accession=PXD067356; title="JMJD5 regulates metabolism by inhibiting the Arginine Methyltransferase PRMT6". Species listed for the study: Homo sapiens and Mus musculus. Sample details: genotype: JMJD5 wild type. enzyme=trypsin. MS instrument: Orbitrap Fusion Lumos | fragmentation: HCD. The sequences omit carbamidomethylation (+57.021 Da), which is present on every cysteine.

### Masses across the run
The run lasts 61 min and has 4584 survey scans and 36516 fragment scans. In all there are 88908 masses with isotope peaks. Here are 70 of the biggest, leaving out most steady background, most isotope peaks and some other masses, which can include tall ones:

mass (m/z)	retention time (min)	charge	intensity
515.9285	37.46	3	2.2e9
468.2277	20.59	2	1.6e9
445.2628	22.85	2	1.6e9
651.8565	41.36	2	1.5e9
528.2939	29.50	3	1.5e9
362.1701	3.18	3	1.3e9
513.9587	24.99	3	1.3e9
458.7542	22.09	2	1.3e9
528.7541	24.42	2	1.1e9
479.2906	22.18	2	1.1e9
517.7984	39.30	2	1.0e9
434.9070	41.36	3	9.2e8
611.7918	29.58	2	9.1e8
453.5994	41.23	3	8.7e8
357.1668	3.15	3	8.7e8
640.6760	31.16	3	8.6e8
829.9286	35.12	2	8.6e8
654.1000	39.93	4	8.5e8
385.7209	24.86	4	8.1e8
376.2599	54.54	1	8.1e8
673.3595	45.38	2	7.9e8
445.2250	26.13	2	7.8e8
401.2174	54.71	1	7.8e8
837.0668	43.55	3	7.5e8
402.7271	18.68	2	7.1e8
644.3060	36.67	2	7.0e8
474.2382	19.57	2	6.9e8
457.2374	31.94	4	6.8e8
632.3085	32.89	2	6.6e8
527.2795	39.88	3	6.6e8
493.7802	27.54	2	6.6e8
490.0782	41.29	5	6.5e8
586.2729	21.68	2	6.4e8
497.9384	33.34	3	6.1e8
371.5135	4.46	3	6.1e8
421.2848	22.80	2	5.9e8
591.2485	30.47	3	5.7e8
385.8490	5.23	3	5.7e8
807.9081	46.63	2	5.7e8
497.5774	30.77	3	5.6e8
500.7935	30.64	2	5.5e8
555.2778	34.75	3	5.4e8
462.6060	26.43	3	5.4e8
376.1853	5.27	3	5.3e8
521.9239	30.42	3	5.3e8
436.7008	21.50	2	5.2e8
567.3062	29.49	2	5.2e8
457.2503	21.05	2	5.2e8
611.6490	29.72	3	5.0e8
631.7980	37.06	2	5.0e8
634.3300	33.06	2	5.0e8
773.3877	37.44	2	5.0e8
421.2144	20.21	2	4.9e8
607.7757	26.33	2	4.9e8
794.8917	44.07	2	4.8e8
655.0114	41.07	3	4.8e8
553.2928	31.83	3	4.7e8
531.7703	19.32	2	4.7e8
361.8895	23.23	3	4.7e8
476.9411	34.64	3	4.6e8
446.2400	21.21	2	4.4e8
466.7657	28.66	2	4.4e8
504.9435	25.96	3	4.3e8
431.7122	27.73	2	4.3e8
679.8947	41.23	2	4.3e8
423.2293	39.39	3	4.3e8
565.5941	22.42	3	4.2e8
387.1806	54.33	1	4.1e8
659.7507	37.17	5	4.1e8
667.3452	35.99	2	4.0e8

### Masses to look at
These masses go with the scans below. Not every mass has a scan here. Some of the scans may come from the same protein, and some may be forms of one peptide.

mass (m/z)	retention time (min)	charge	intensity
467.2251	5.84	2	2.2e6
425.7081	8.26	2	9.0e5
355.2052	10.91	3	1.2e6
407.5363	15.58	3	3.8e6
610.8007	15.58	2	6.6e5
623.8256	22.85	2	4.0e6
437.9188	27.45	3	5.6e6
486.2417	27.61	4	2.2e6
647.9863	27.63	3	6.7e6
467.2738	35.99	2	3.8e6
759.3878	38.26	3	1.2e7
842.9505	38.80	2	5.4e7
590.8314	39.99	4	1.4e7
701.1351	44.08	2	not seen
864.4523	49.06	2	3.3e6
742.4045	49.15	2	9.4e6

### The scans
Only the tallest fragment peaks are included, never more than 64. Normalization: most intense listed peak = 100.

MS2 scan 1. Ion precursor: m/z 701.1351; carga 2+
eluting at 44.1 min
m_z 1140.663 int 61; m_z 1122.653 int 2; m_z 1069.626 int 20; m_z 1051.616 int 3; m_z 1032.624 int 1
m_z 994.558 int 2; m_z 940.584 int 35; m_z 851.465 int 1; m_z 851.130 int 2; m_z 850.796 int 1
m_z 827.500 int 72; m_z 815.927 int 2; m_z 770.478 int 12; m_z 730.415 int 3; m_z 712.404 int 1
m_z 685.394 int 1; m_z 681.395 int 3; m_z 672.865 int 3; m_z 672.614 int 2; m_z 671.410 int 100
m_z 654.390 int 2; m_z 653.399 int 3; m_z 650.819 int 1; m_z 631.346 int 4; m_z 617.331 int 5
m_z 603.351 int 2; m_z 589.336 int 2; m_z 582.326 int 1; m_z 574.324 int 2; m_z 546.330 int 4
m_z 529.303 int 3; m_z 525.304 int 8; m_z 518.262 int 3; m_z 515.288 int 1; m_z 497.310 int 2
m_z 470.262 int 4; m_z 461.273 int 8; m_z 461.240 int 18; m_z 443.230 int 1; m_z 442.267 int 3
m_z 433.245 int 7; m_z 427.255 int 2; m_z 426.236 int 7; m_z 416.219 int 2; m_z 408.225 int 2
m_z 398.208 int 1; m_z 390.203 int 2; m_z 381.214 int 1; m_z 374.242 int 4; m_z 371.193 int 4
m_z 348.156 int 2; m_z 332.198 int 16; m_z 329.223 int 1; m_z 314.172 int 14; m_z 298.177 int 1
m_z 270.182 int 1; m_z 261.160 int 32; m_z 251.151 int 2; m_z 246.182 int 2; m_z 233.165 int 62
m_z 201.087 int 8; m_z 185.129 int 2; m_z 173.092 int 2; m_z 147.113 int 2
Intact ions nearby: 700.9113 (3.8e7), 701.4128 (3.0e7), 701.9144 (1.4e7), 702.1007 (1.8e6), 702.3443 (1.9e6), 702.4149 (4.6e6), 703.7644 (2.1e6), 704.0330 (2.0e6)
ID: none found
Part of the spectrum fits: FIAELGVPLSQVK (2+, m/z 700.91): y1 147.11, y2 246.18, b2 261.16, b3 332.20, y3 374.24, b4 461.24, y4 461.27, b5 574.32, b6 631.35, y6 671.41, b7 730.42, y7 770.48, y8 827.50, y9 940.58, y10 1069.63, y11 1140.66

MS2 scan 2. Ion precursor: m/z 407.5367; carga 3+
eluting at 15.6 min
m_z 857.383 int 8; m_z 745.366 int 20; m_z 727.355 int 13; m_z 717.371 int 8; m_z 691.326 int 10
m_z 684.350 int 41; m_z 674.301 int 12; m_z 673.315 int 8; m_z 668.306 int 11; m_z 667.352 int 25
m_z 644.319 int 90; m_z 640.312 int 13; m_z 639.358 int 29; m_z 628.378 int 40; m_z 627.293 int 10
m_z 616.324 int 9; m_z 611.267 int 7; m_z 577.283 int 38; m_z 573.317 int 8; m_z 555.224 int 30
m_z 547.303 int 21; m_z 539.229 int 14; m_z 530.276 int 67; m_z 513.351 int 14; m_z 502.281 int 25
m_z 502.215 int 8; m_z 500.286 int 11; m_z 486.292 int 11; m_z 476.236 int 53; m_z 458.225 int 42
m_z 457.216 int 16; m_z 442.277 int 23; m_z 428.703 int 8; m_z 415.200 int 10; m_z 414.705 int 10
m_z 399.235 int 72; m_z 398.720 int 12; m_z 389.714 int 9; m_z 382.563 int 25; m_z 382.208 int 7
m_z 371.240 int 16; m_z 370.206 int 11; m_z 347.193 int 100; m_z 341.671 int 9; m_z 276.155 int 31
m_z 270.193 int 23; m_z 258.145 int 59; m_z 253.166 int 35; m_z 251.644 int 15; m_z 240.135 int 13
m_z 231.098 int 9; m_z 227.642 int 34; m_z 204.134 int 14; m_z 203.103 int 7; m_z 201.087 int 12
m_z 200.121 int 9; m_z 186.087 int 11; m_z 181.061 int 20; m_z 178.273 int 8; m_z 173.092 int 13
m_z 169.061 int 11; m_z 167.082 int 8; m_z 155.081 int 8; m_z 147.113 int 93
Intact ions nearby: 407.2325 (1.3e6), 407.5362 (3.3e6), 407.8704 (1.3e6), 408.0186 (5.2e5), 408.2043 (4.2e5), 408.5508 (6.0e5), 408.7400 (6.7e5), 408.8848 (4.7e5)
ID: LREMNTEAEK (confidence 99%)
Source protein: Protein lin-9 homolog (LIN9, Q5TKA1)
Fragment ions:
m/z 147.11: y1
m/z 173.09: int. EA-CO
m/z 200.12: b3^2
m/z 201.09: int. EA
m/z 203.10: int. TE-CO
m/z 231.10: int. TE
m/z 253.17: b2-NH3
m/z 258.15: y2-H2O
m/z 270.19: b2
m/z 276.16: y2
m/z 347.19: y3
m/z 371.24: a3
m/z 382.21: b3-NH3
m/z 399.24: b3
m/z 428.70: b7-H2O^2
m/z 458.23: y4-H2O
m/z 476.24: y4
m/z 502.28: a4
m/z 530.28: b4
m/z 577.28: y5
m/z 616.32: a5
m/z 627.29: b5-NH3
m/z 644.32: b5
m/z 673.32: y6-H2O
m/z 674.30: y6-NH3
m/z 691.33: y6
m/z 717.37: a6
m/z 727.36: b6-H2O
m/z 745.37: b6
m/z 857.38: b7-NH3

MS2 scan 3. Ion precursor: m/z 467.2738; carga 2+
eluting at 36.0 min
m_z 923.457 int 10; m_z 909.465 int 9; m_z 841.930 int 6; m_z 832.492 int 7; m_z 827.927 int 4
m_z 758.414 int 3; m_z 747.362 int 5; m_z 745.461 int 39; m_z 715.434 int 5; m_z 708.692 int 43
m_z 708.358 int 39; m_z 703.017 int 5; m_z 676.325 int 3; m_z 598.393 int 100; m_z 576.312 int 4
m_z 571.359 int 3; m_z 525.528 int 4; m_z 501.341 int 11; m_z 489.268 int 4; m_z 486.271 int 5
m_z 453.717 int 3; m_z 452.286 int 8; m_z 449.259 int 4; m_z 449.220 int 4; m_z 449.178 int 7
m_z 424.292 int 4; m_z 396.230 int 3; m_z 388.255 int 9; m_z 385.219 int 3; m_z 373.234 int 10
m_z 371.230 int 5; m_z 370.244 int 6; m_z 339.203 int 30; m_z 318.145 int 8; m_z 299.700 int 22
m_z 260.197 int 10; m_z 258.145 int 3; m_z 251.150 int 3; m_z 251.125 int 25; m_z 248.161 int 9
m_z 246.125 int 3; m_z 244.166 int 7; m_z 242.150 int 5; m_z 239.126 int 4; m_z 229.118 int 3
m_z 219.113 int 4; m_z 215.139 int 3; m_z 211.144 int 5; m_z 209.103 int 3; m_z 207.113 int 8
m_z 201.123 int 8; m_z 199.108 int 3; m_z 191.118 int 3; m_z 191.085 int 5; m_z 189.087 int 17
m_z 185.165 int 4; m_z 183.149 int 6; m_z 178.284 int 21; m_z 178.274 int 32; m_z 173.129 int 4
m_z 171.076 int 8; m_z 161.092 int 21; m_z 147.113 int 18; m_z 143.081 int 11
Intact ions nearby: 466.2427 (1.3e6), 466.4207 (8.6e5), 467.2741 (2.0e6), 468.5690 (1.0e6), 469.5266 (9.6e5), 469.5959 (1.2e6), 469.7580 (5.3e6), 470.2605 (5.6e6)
ID: TSFPLQIK (confidence 99%)
Source protein: DNA polymerase theta (POLQ, O75417)
Fragment ions:
m/z 147.11: y1
m/z 161.09: a2
m/z 171.08: b2-H2O
m/z 183.15: int. PL-CO
m/z 189.09: b2
m/z 211.14: int. PL
m/z 242.15: int. LQ
m/z 260.20: y2
m/z 299.70: y5^2
m/z 318.15: b3-H2O
m/z 339.20: int. PLQ
m/z 370.24: y3-H2O
m/z 371.23: y3-NH3
m/z 373.23: y6^2
m/z 388.26: y3
m/z 452.29: int. PLQI
m/z 486.27: int. FPLQ
m/z 501.34: y4
m/z 598.39: y5
m/z 745.46: y6
m/z 832.49: y7

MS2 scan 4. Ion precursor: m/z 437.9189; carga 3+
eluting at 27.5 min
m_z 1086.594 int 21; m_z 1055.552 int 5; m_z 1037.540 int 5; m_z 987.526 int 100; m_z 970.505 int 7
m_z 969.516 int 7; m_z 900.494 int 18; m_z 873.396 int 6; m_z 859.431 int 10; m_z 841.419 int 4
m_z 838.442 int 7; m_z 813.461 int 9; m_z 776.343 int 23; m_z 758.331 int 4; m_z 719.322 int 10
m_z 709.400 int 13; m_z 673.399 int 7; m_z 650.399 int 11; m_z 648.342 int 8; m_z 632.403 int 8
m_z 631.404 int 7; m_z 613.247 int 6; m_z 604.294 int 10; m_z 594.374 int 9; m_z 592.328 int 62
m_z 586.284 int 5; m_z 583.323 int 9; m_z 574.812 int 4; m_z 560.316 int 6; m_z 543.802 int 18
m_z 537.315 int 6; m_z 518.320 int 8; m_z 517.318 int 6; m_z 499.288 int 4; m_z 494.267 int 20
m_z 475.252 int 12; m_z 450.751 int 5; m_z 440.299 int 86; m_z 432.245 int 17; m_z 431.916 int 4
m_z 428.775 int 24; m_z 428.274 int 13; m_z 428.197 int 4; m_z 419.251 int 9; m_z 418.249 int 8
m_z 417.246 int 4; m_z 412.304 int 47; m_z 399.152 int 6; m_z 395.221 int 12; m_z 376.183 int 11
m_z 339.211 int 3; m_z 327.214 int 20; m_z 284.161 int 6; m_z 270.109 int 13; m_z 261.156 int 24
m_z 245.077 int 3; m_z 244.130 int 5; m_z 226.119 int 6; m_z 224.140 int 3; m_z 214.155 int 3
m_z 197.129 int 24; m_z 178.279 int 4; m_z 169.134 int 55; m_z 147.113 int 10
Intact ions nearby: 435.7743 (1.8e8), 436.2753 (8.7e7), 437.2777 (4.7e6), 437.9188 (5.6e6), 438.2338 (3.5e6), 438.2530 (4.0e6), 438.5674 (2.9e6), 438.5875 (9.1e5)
ID: KPVSSYLRFSK (confidence 99%)
Source protein: Transcription factor A, mitochondrial (TFAM, Q00059)
Fragment ions:
m/z 147.11: y1
m/z 284.16: int. PVS
m/z 395.22: y10^3
m/z 431.92: parent-H2O^3
m/z 432.25: parent-NH3^3
m/z 450.75: y7^2
m/z 494.27: y8^2
m/z 499.29: b5
m/z 537.32: y4
m/z 543.80: y9^2
m/z 574.81: b10-NH3^2
m/z 583.32: b10^2
m/z 592.33: y10^2
m/z 650.40: y5
m/z 813.46: y6
m/z 900.49: y7
m/z 969.52: y8-H2O
m/z 970.51: y8-NH3
m/z 987.53: y8
m/z 1086.59: y9

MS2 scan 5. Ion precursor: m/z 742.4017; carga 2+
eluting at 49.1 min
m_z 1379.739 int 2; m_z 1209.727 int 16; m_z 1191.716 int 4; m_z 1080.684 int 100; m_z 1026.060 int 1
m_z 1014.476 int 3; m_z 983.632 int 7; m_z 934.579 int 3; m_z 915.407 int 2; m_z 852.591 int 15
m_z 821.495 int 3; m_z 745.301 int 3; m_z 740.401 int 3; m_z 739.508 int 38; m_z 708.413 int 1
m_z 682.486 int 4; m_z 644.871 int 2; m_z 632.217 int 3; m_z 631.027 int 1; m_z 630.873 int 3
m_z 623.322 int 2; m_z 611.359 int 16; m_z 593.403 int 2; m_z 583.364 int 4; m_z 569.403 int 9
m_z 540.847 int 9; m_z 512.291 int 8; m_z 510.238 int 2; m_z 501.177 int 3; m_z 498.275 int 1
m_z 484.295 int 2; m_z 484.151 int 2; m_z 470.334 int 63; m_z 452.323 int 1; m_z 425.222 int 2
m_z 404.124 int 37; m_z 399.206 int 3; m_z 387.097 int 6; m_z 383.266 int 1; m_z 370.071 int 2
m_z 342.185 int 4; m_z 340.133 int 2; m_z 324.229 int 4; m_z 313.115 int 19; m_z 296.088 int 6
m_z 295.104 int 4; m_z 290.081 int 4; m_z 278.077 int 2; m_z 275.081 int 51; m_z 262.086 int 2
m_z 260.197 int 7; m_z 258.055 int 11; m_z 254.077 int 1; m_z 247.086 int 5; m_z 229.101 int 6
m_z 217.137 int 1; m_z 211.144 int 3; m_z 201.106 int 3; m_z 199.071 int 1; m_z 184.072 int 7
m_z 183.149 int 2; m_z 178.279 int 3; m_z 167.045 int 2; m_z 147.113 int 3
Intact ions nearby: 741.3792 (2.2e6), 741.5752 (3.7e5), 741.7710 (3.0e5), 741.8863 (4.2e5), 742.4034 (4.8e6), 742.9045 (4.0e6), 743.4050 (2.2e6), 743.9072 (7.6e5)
ID: NCEPMIGLVPILK (confidence 99%)
Source protein: Small ribosomal subunit protein uS7m (MRPS7, Q9Y2R9)
Fragment ions:
m/z 147.11: y1
m/z 183.15: int. PI-CO
m/z 201.11: int. PM-CO
m/z 211.14: int. PI
m/z 229.10: int. PM
m/z 247.09: a2
m/z 258.06: b2-NH3
m/z 260.20: y2
m/z 262.09: int. CE-CO
m/z 275.08: b2
m/z 290.08: int. CE
m/z 324.23: int. PIL
m/z 342.19: int. PMI
m/z 383.27: int. IGLV
m/z 387.10: b3-NH3
m/z 399.21: int. PMIG
m/z 404.12: b3
m/z 452.32: y4-H2O
m/z 470.33: y4
m/z 484.15: b4-NH3
m/z 501.18: b4
m/z 512.29: int. PMIGL
m/z 540.85: y10^2
m/z 569.40: y5
m/z 611.36: int. PMIGLV
m/z 632.22: b5
m/z 682.49: y6
m/z 739.51: y7
m/z 745.30: b6
m/z 852.59: y8
m/z 915.41: b8
m/z 983.63: y9
m/z 1014.48: b9
m/z 1080.68: y10
m/z 1191.72: y11-H2O
m/z 1209.73: y11

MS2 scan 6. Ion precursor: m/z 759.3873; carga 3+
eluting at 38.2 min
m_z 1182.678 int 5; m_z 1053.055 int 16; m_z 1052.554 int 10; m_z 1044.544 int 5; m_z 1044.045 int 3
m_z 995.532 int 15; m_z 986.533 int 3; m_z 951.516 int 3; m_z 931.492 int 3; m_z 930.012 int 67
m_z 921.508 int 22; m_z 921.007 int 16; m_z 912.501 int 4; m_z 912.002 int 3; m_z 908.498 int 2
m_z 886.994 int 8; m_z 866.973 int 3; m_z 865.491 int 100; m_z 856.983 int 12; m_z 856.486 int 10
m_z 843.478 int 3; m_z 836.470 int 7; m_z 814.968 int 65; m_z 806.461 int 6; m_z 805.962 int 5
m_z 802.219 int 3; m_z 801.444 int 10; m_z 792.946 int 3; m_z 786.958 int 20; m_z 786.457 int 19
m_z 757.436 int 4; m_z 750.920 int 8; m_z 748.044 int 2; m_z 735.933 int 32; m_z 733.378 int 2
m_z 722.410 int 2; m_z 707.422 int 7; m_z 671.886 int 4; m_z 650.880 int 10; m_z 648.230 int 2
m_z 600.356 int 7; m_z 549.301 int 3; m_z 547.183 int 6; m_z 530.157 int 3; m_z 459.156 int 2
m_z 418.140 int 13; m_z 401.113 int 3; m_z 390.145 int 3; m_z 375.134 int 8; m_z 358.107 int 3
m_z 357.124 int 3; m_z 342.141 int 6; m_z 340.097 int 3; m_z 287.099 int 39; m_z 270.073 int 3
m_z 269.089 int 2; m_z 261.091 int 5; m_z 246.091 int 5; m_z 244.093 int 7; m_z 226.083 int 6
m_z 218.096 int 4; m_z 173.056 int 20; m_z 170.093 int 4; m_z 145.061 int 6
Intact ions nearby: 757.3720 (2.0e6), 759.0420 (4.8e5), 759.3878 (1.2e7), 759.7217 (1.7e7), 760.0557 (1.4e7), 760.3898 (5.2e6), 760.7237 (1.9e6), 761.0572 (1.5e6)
ID: (carb)-ENMETGTGLTPVMTQALRRK (confidence 90%)
Source protein: Proline-rich protein 11 (PRR11, Q96HE9)
Fragment ions:
m/z 145.06: a1
m/z 173.06: b1
m/z 218.10: int. NM-CO
m/z 246.09: int. NM
m/z 261.09: int. ME
m/z 269.09: b2-H2O
m/z 270.07: b2-NH3
m/z 287.10: b2
m/z 357.12: int. NME-H2O
m/z 375.13: int. NME
m/z 390.15: a3
m/z 401.11: b3-NH3
m/z 418.14: b3
m/z 530.16: b4-NH3
m/z 547.18: b4
m/z 600.36: y10^2
m/z 648.23: b5
m/z 650.88: y11^2
m/z 707.42: y12^2
m/z 735.93: y13^2
m/z 786.46: y14^2
m/z 786.96: y14^2 isotope
m/z 805.96: y15-H2O^2
m/z 806.46: y15-NH3^2
m/z 814.97: y15^2
m/z 856.49: y16-H2O^2
m/z 856.98: y16-NH3^2
m/z 865.49: y16^2
m/z 921.01: y17-H2O^2
m/z 921.51: y17-NH3^2
m/z 930.01: y17^2
m/z 986.53: y18-H2O^2
m/z 995.53: y18^2
m/z 1044.05: y19-NH3^2
m/z 1044.54: y19-NH3^2 isotope
m/z 1052.55: y19^2
m/z 1053.06: y19^2 isotope
m/z 1182.68: y10-NH3

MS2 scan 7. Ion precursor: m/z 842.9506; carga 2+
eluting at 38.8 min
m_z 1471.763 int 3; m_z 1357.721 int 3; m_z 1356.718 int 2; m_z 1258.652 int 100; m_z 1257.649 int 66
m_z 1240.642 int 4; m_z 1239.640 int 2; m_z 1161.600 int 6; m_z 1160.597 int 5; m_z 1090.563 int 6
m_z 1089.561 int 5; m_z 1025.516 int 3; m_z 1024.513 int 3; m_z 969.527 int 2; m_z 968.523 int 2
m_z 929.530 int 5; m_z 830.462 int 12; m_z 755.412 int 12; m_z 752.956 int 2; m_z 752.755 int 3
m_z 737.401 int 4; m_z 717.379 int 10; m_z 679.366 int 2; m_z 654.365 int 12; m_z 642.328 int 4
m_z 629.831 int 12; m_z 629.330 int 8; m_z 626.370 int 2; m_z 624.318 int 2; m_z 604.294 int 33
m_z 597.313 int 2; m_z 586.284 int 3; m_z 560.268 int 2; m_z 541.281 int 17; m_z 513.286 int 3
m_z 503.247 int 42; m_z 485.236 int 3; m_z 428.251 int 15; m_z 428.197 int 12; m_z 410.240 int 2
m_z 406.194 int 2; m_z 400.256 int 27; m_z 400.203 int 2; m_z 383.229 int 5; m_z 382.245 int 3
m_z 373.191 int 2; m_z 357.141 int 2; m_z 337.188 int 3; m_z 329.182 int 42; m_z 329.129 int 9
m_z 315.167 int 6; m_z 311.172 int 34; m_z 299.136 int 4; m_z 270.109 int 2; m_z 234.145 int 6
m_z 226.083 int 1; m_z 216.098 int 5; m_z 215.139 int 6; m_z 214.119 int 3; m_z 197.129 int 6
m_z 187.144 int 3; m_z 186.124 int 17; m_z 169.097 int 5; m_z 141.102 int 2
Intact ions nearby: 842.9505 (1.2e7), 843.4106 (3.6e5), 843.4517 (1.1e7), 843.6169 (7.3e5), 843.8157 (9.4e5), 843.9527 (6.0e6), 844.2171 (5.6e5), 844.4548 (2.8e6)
ID: LTNVPACVLITPGDSK (confidence 99%)
Source protein: Proline-rich protein 11 (PRR11, Q96HE9)
Fragment ions:
m/z 141.10: int. PA-CO
m/z 169.10: int. PA
m/z 186.12: int. NV-CO
m/z 187.14: a2
m/z 197.13: b2-H2O
m/z 214.12: int. NV
m/z 215.14: b2
m/z 216.10: int. TN
m/z 234.15: y2
m/z 270.11: int. PGD
m/z 311.17: b3-H2O
m/z 315.17: int. TNV
m/z 329.13: int. PAC
m/z 329.18: b3
m/z 357.14: int. PGDS
m/z 373.19: int. CVL
m/z 400.26: a4
m/z 406.19: y4
m/z 410.24: b4-H2O
m/z 428.20: int. VPAC
m/z 428.25: b4
m/z 485.24: y5-H2O
m/z 503.25: y5
m/z 541.28: int. PACVL
m/z 586.28: y6-H2O
m/z 604.29: y6
m/z 629.33: y12^2
m/z 629.83: y12^2 isotope
m/z 654.37: int. PACVLI
m/z 717.38: y7
m/z 830.46: y8
m/z 929.53: y9
m/z 968.52: b9
m/z 969.53: b9 isotope
m/z 1089.56: y10
m/z 1090.56: y10 isotope
m/z 1160.60: y11
m/z 1161.60: y11 isotope
m/z 1239.64: y12-H2O
m/z 1257.65: y12
m/z 1258.65: y12 isotope
m/z 1356.72: y13

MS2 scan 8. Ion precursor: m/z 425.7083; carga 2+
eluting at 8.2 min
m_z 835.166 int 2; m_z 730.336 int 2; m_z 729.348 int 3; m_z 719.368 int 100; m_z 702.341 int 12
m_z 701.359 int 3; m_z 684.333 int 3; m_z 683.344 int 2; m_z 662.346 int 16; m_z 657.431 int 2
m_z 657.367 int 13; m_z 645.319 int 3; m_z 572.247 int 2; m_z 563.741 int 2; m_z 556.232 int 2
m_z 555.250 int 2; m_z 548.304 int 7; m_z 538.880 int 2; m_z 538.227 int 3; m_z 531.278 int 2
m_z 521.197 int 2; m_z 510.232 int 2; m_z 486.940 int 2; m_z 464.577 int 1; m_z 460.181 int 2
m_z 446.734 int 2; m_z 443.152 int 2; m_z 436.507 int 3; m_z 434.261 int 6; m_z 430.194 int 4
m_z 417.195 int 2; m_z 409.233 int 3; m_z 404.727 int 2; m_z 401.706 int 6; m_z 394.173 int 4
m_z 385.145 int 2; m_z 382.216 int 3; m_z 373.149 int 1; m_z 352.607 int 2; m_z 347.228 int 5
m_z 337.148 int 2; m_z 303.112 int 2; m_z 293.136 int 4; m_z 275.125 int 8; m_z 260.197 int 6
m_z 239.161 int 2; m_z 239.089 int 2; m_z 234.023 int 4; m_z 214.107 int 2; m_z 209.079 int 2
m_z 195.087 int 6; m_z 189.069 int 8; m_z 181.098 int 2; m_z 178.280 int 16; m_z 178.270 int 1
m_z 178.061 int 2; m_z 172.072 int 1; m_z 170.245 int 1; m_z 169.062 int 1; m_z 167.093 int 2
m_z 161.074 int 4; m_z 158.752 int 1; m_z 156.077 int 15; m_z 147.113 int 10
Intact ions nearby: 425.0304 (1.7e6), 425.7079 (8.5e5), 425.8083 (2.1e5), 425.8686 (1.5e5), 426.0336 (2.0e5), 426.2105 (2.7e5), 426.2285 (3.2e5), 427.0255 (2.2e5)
ID: MGNNSSIK (confidence 99%)
Source protein: Serine/threonine-protein kinase SIK3 (SIK3, Q9Y2K2)
Fragment ions:
m/z 147.11: y1
m/z 161.07: a2
m/z 172.07: int. GN
m/z 189.07: b2
m/z 260.20: y2
m/z 303.11: b3
m/z 347.23: y3
m/z 373.15: int. GNNS
m/z 417.20: parent-NH3^2
m/z 434.26: y4
m/z 531.28: y5-NH3
m/z 548.30: y5
m/z 645.32: y6-NH3
m/z 662.35: y6
m/z 701.36: y7-H2O
m/z 702.34: y7-NH3
m/z 719.37: y7

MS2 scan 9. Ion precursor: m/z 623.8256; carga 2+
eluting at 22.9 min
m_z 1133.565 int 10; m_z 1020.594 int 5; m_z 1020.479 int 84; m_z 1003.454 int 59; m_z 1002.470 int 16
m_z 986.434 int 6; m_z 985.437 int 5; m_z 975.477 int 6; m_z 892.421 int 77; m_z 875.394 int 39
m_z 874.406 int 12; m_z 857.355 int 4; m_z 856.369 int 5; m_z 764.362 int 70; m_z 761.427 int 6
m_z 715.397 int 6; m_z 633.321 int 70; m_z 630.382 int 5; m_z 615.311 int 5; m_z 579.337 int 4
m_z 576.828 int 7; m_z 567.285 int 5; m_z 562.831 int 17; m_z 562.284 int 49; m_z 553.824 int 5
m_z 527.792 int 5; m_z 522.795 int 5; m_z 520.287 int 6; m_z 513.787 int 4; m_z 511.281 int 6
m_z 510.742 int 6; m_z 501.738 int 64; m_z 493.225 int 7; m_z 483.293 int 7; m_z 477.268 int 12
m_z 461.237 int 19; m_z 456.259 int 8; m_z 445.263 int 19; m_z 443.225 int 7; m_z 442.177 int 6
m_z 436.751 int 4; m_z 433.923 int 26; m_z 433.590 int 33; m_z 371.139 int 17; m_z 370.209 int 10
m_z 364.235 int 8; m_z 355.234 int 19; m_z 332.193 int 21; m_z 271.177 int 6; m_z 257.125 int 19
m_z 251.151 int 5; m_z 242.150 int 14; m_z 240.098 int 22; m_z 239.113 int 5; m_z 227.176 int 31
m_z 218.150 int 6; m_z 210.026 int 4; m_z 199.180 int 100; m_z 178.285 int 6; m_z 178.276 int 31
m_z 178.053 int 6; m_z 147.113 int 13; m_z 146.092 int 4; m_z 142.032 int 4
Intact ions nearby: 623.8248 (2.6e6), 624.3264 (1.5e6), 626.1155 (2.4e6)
ID: IIQQMATENAK (confidence 99%)
Source protein: DNA polymerase theta (POLQ, O75417)
Fragment ions:
m/z 147.11: y1
m/z 199.18: a2
m/z 218.15: y2
m/z 227.18: b2
m/z 242.15: int. IQ
m/z 257.13: int. QQ
m/z 332.19: y3
m/z 355.23: b3
m/z 370.21: int. IQQ
m/z 443.23: y4-H2O
m/z 461.24: y4
m/z 483.29: b4
m/z 501.74: y9-H2O^2
m/z 510.74: y9^2
m/z 562.28: y5
m/z 567.29: y10^2
m/z 615.31: parent-NH3^2
m/z 633.32: y6
m/z 764.36: y7
m/z 874.41: y8-H2O
m/z 875.39: y8-NH3
m/z 892.42: y8
m/z 1002.47: y9-H2O
m/z 1003.45: y9-NH3
m/z 1020.48: y9
m/z 1133.57: y10

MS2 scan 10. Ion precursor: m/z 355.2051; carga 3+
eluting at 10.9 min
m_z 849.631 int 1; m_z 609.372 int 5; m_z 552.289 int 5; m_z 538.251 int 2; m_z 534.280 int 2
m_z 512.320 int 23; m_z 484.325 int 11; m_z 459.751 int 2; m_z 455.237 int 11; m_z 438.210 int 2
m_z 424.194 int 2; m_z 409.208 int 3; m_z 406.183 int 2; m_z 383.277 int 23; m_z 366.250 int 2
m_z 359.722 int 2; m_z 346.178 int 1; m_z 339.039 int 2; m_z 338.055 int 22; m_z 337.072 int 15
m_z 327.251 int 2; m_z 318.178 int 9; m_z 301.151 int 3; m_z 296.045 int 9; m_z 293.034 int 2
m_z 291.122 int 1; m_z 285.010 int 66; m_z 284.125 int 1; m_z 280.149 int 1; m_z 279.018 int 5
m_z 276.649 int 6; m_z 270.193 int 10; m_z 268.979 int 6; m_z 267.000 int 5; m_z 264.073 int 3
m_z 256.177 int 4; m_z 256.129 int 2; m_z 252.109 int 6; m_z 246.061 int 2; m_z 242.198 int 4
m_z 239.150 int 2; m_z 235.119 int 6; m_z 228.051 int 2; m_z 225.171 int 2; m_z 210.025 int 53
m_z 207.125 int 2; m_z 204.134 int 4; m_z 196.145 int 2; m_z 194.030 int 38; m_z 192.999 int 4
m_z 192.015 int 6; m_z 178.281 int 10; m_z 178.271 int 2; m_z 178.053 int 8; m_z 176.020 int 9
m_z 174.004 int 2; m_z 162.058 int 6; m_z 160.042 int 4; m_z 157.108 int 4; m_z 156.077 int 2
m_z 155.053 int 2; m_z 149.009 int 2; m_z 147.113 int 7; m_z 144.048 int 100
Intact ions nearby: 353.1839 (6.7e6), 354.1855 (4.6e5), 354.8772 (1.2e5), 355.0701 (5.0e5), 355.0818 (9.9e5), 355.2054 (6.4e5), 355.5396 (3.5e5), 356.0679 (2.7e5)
ID: RILEPHNGK (confidence 99%)
Source protein: Tyrosine-protein phosphatase non-receptor type 1 (PTPN1, P18031)
Fragment ions:
m/z 147.11: y1
m/z 204.13: y2
m/z 242.20: a2
m/z 270.19: b2
m/z 276.65: y5^2
m/z 301.15: y3-NH3
m/z 318.18: y3
m/z 366.25: b3-NH3
m/z 383.28: b3
m/z 438.21: y4-NH3
m/z 455.24: y4
m/z 484.33: a4
m/z 512.32: b4
m/z 552.29: y5
m/z 609.37: b5

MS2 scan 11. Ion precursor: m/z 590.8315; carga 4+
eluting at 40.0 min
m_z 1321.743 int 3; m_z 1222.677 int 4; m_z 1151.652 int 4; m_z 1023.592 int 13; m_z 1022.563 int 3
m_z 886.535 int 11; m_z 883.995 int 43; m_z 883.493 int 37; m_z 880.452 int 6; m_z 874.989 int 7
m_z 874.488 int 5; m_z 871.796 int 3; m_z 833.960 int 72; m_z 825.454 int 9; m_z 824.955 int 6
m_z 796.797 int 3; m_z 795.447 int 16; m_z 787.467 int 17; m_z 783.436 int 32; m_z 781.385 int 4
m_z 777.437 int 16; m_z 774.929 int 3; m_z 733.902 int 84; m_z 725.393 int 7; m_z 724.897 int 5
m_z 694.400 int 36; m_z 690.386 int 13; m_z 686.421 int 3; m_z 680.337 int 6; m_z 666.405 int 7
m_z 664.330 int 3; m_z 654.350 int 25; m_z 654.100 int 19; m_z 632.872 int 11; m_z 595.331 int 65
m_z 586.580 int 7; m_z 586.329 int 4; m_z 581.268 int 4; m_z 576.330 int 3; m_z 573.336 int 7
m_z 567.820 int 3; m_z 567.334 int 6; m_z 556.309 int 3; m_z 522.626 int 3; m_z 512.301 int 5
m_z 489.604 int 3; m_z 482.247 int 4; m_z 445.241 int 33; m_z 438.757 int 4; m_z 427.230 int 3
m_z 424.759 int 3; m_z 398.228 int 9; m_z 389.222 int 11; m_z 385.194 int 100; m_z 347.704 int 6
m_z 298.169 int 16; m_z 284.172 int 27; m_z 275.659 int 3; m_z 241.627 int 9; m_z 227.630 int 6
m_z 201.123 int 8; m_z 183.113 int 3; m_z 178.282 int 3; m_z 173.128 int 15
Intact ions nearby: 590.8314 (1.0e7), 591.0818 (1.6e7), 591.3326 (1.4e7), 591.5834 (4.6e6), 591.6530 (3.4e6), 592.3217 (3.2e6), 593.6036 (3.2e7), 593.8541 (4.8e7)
ID: (carb)-ARNPLVTVSDLQHVTLKPNSK (confidence 85%); alternatively something else (confidence 15%)
Source protein: Proline-rich protein 11 (PRR11, Q96HE9)
Fragment ions:
m/z 173.13: int. VT-CO
m/z 183.11: int. VT-H2O
m/z 201.12: int. VT
m/z 241.63: b4^2
m/z 298.17: b5^2
m/z 347.70: b6^2
m/z 385.19: b3
m/z 389.22: b7-H2O^2
m/z 398.23: b7^2
m/z 427.23: y4-H2O
m/z 438.76: b8-H2O^2
m/z 445.24: y4
m/z 482.25: b4
m/z 489.60: y13^3
m/z 512.30: y9^2
m/z 522.63: y14^3
m/z 556.31: y15^3
m/z 567.33: a5
m/z 567.82: y10-NH3^2
m/z 573.34: y5
m/z 576.33: y10^2
m/z 586.33: parent-H2O^4
m/z 586.58: parent-NH3^4
m/z 595.33: b5
m/z 632.87: y11^2
m/z 666.41: a6
m/z 686.42: y6
m/z 690.39: y12^2
m/z 694.40: b6
m/z 724.90: y13-H2O^2
m/z 725.39: y13-NH3^2
m/z 733.90: y13^2
m/z 774.93: y14-NH3^2
m/z 777.44: b7-H2O
m/z 783.44: y14^2
m/z 787.47: y7
m/z 795.45: b7
m/z 824.96: y15-H2O^2
m/z 825.45: y15-NH3^2
m/z 833.96: y15^2
m/z 874.49: y16-H2O^2
m/z 874.99: y16-NH3^2
m/z 883.49: y16^2
m/z 884.00: y16^2 isotope
m/z 886.54: y8
m/z 1023.59: y9
m/z 1151.65: y10

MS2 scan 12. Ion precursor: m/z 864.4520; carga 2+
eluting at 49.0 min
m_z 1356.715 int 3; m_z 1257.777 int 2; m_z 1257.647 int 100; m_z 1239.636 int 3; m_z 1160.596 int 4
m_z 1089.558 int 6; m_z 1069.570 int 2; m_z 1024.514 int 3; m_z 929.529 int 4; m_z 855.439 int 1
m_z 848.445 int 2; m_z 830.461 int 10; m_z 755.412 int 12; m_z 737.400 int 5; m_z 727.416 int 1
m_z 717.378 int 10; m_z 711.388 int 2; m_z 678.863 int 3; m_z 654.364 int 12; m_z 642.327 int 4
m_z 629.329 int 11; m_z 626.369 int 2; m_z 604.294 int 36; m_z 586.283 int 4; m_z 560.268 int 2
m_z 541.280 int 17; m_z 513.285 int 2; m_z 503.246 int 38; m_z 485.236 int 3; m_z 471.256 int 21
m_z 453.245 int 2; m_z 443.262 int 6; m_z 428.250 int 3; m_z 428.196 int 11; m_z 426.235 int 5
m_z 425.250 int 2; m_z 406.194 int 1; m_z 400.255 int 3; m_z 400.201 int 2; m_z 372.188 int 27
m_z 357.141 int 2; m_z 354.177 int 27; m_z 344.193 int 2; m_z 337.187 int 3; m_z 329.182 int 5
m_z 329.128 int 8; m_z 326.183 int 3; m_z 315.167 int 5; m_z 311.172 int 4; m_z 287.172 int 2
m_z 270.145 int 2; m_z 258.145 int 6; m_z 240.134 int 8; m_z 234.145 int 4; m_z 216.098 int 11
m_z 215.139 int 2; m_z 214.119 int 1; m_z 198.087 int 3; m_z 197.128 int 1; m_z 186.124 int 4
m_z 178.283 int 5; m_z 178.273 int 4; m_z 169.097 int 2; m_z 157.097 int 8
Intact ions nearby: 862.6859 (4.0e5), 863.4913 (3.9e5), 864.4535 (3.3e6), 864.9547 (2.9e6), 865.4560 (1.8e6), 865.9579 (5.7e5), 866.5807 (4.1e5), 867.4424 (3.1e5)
Against scan 7, the neutral mass is about 43.00 Da heavier. Recurring here: scan 7's y7, y8, y9, y10, y11, y12, y12^2 and y13. Shifted by that mass: scan 7's b2 to 258.15, b3 to 372.19, b4 to 471.26.
ID: (carb)-LTNVPACVLITPGDSK (confidence 85%); alternatively something else (confidence 15%)
Source protein: Proline-rich protein 11 (PRR11, Q96HE9)
Fragment ions:
m/z 157.10: b1
m/z 169.10: int. PA
m/z 186.12: int. NV-CO
m/z 197.13: int. VP
m/z 198.09: int. TN-H2O
m/z 214.12: int. NV
m/z 215.14: int. IT
m/z 216.10: int. TN
m/z 234.15: y2
m/z 240.13: b2-H2O
m/z 258.15: b2
m/z 311.17: int. NVP
m/z 315.17: int. TNV
m/z 329.13: int. PAC
m/z 344.19: a3
m/z 354.18: b3-H2O
m/z 357.14: int. PGDS
m/z 372.19: b3
m/z 406.19: y4
m/z 428.20: int. VPAC
m/z 443.26: a4
m/z 453.25: b4-H2O
m/z 471.26: b4
m/z 485.24: y5-H2O
m/z 503.25: y5
m/z 541.28: int. PACVL
m/z 586.28: y6-H2O
m/z 604.29: y6
m/z 629.33: y12^2
m/z 654.36: int. PACVLI
m/z 678.86: y13^2
m/z 717.38: y7
m/z 830.46: y8
m/z 929.53: y9
m/z 1089.56: y10
m/z 1160.60: y11
m/z 1239.64: y12-H2O
m/z 1257.65: y12
m/z 1356.72: y13

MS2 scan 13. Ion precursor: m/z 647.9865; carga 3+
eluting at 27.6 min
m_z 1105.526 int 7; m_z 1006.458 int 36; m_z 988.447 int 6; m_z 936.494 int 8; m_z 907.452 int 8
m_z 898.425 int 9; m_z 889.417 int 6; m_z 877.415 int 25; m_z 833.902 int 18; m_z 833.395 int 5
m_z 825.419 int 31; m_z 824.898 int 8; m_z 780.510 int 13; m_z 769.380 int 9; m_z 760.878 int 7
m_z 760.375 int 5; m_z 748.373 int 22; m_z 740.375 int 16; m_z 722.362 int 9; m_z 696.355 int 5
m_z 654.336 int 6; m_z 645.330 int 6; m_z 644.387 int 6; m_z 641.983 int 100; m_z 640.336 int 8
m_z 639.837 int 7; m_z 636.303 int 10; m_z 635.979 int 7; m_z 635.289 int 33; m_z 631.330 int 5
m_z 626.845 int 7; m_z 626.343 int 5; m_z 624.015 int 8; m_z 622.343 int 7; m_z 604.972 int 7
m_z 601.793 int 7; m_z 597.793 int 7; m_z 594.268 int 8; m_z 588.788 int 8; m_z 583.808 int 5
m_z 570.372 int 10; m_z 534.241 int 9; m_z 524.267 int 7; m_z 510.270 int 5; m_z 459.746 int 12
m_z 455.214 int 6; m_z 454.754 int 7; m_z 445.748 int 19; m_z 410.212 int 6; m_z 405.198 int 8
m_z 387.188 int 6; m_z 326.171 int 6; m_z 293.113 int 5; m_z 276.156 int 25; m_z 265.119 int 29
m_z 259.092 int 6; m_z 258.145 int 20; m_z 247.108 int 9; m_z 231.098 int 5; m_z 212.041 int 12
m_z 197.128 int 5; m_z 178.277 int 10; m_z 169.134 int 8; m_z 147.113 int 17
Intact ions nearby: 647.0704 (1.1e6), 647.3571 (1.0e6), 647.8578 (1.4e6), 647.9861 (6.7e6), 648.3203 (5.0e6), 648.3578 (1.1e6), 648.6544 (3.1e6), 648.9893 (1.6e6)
ID: EYYRKPVEELTEEEK (confidence 99%)
Source protein: Small ribosomal subunit protein uS7m (MRPS7, Q9Y2R9)
Fragment ions:
m/z 147.11: y1
m/z 169.13: int. PV-CO
m/z 197.13: int. PV
m/z 231.10: int. TE
m/z 258.15: y2-H2O
m/z 259.09: int. EE
m/z 265.12: a2
m/z 276.16: y2
m/z 293.11: b2
m/z 326.17: int. PVE
m/z 387.19: y3-H2O
m/z 405.20: y3
m/z 410.21: b6-H2O^2
m/z 455.21: int. PVEE
m/z 459.75: b7-H2O^2
m/z 524.27: b8-H2O^2
m/z 534.24: y4
m/z 588.79: b9-H2O^2
m/z 594.27: b4-H2O
m/z 597.79: b9^2
m/z 601.79: y10^2
m/z 604.97: y14^3
m/z 635.29: y5
m/z 641.98: parent-H2O^3
m/z 645.33: b10-H2O^2
m/z 654.34: b10^2
m/z 722.36: b5-H2O
m/z 740.38: b5
m/z 748.37: y6
m/z 760.38: b12-H2O^2
m/z 760.88: b12-H2O^2 isotope
m/z 769.38: b12^2
m/z 824.90: b13-H2O^2
m/z 825.42: y13^2
m/z 833.90: b13^2
m/z 877.42: y7
m/z 889.42: b14-H2O^2
m/z 898.43: b14^2
m/z 936.49: b7
m/z 988.45: y8-H2O
m/z 1006.46: y8
m/z 1105.53: y9

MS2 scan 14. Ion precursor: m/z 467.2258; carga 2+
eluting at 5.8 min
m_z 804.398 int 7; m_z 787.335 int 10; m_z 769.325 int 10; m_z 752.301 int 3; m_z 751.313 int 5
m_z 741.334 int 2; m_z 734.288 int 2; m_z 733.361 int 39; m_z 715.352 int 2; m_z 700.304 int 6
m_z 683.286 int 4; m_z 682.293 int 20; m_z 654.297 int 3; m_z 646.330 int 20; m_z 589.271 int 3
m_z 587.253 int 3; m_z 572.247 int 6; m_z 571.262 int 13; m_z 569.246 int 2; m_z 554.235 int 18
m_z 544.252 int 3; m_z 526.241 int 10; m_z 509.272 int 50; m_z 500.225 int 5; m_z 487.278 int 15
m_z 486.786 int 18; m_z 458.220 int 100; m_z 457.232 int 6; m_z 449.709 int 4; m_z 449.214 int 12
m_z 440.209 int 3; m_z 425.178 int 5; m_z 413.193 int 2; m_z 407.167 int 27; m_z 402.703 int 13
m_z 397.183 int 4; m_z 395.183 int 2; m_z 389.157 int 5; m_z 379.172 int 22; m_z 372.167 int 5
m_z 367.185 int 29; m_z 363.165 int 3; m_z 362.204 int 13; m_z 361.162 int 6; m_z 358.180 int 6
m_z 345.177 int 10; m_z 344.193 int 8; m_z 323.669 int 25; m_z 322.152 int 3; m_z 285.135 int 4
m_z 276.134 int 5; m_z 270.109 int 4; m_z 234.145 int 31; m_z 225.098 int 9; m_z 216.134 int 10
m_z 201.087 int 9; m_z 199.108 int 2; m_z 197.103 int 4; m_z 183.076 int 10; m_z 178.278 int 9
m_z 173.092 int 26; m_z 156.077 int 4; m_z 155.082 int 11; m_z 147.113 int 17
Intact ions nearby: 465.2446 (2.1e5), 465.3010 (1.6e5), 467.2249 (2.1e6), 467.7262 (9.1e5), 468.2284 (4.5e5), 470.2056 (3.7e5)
ID: EASHFQSK (confidence 99%)
Source protein: Proline-rich protein 11 (PRR11, Q96HE9)
Fragment ions:
m/z 147.11: y1
m/z 173.09: a2
m/z 183.08: b2-H2O
m/z 197.10: int. SH-CO
m/z 201.09: b2
m/z 216.13: y2-H2O
m/z 225.10: int. SH
m/z 234.15: y2
m/z 270.11: b3-H2O
m/z 276.13: int. FQ
m/z 285.14: int. HF
m/z 323.67: y5^2
m/z 344.19: y3-H2O
m/z 345.18: y3-NH3
m/z 358.18: y6-H2O^2
m/z 362.20: y3
m/z 363.17: int. FQS
m/z 367.19: y6^2
m/z 372.17: int. SHF
m/z 397.18: a4
m/z 402.70: y7^2
m/z 407.17: b4-H2O
m/z 413.19: int. HFQ
m/z 425.18: b4
m/z 458.22: parent-H2O^2
m/z 500.23: int. SHFQ
m/z 509.27: y4
m/z 544.25: a5
m/z 554.24: b5-H2O
m/z 572.25: b5
m/z 646.33: y5
m/z 682.29: b6-H2O
m/z 700.30: b6
m/z 715.35: y6-H2O
m/z 733.36: y6
m/z 769.33: b7-H2O
m/z 787.34: b7
m/z 804.40: y7

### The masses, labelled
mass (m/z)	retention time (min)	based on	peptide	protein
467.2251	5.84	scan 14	EASHFQSK	PRR11
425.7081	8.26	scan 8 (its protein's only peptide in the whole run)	MGNNSSIK	SIK3 (rests on one peptide)
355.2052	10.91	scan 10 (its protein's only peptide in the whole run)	RILEPHNGK	PTPN1 (rests on one peptide)
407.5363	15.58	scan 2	LREMNTEAEK	LIN9
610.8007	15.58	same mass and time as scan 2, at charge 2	LREMNTEAEK	LIN9
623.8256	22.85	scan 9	IIQQMATENAK	POLQ
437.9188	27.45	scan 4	KPVSSYLRFSK	TFAM
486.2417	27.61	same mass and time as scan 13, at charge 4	EYYRKPVEELTEEEK	MRPS7
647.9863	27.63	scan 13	EYYRKPVEELTEEEK	MRPS7
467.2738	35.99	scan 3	TSFPLQIK	POLQ
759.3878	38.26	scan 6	(carb)-ENMETGTGLTPVMTQALRRK	PRR11
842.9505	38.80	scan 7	LTNVPACVLITPGDSK	PRR11
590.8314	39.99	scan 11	(carb)-ARNPLVTVSDLQHVTLKPNSK	PRR11
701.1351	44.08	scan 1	no label	-
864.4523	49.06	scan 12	(carb)-LTNVPACVLITPGDSK	PRR11
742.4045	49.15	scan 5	NCEPMIGLVPILK	MRPS7

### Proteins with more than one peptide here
- Scans 3 and 9: 2 peptides of DNA polymerase theta (POLQ, O75417). These scans cover residues 1112-1119 and 1331-1341 of its 2590 residues.
- Scans 5 and 13: 2 peptides of Small ribosomal subunit protein uS7m (MRPS7, Q9Y2R9). These scans cover residues 49-63 and 151-163 of its 242 residues.
- Scans 6, 7, 11, 12 and 14: 4 peptides of Proline-rich protein 11 (PRR11, Q96HE9). These scans cover residues 23-30, 155-170, 255-275 and 317-336 of its 360 residues.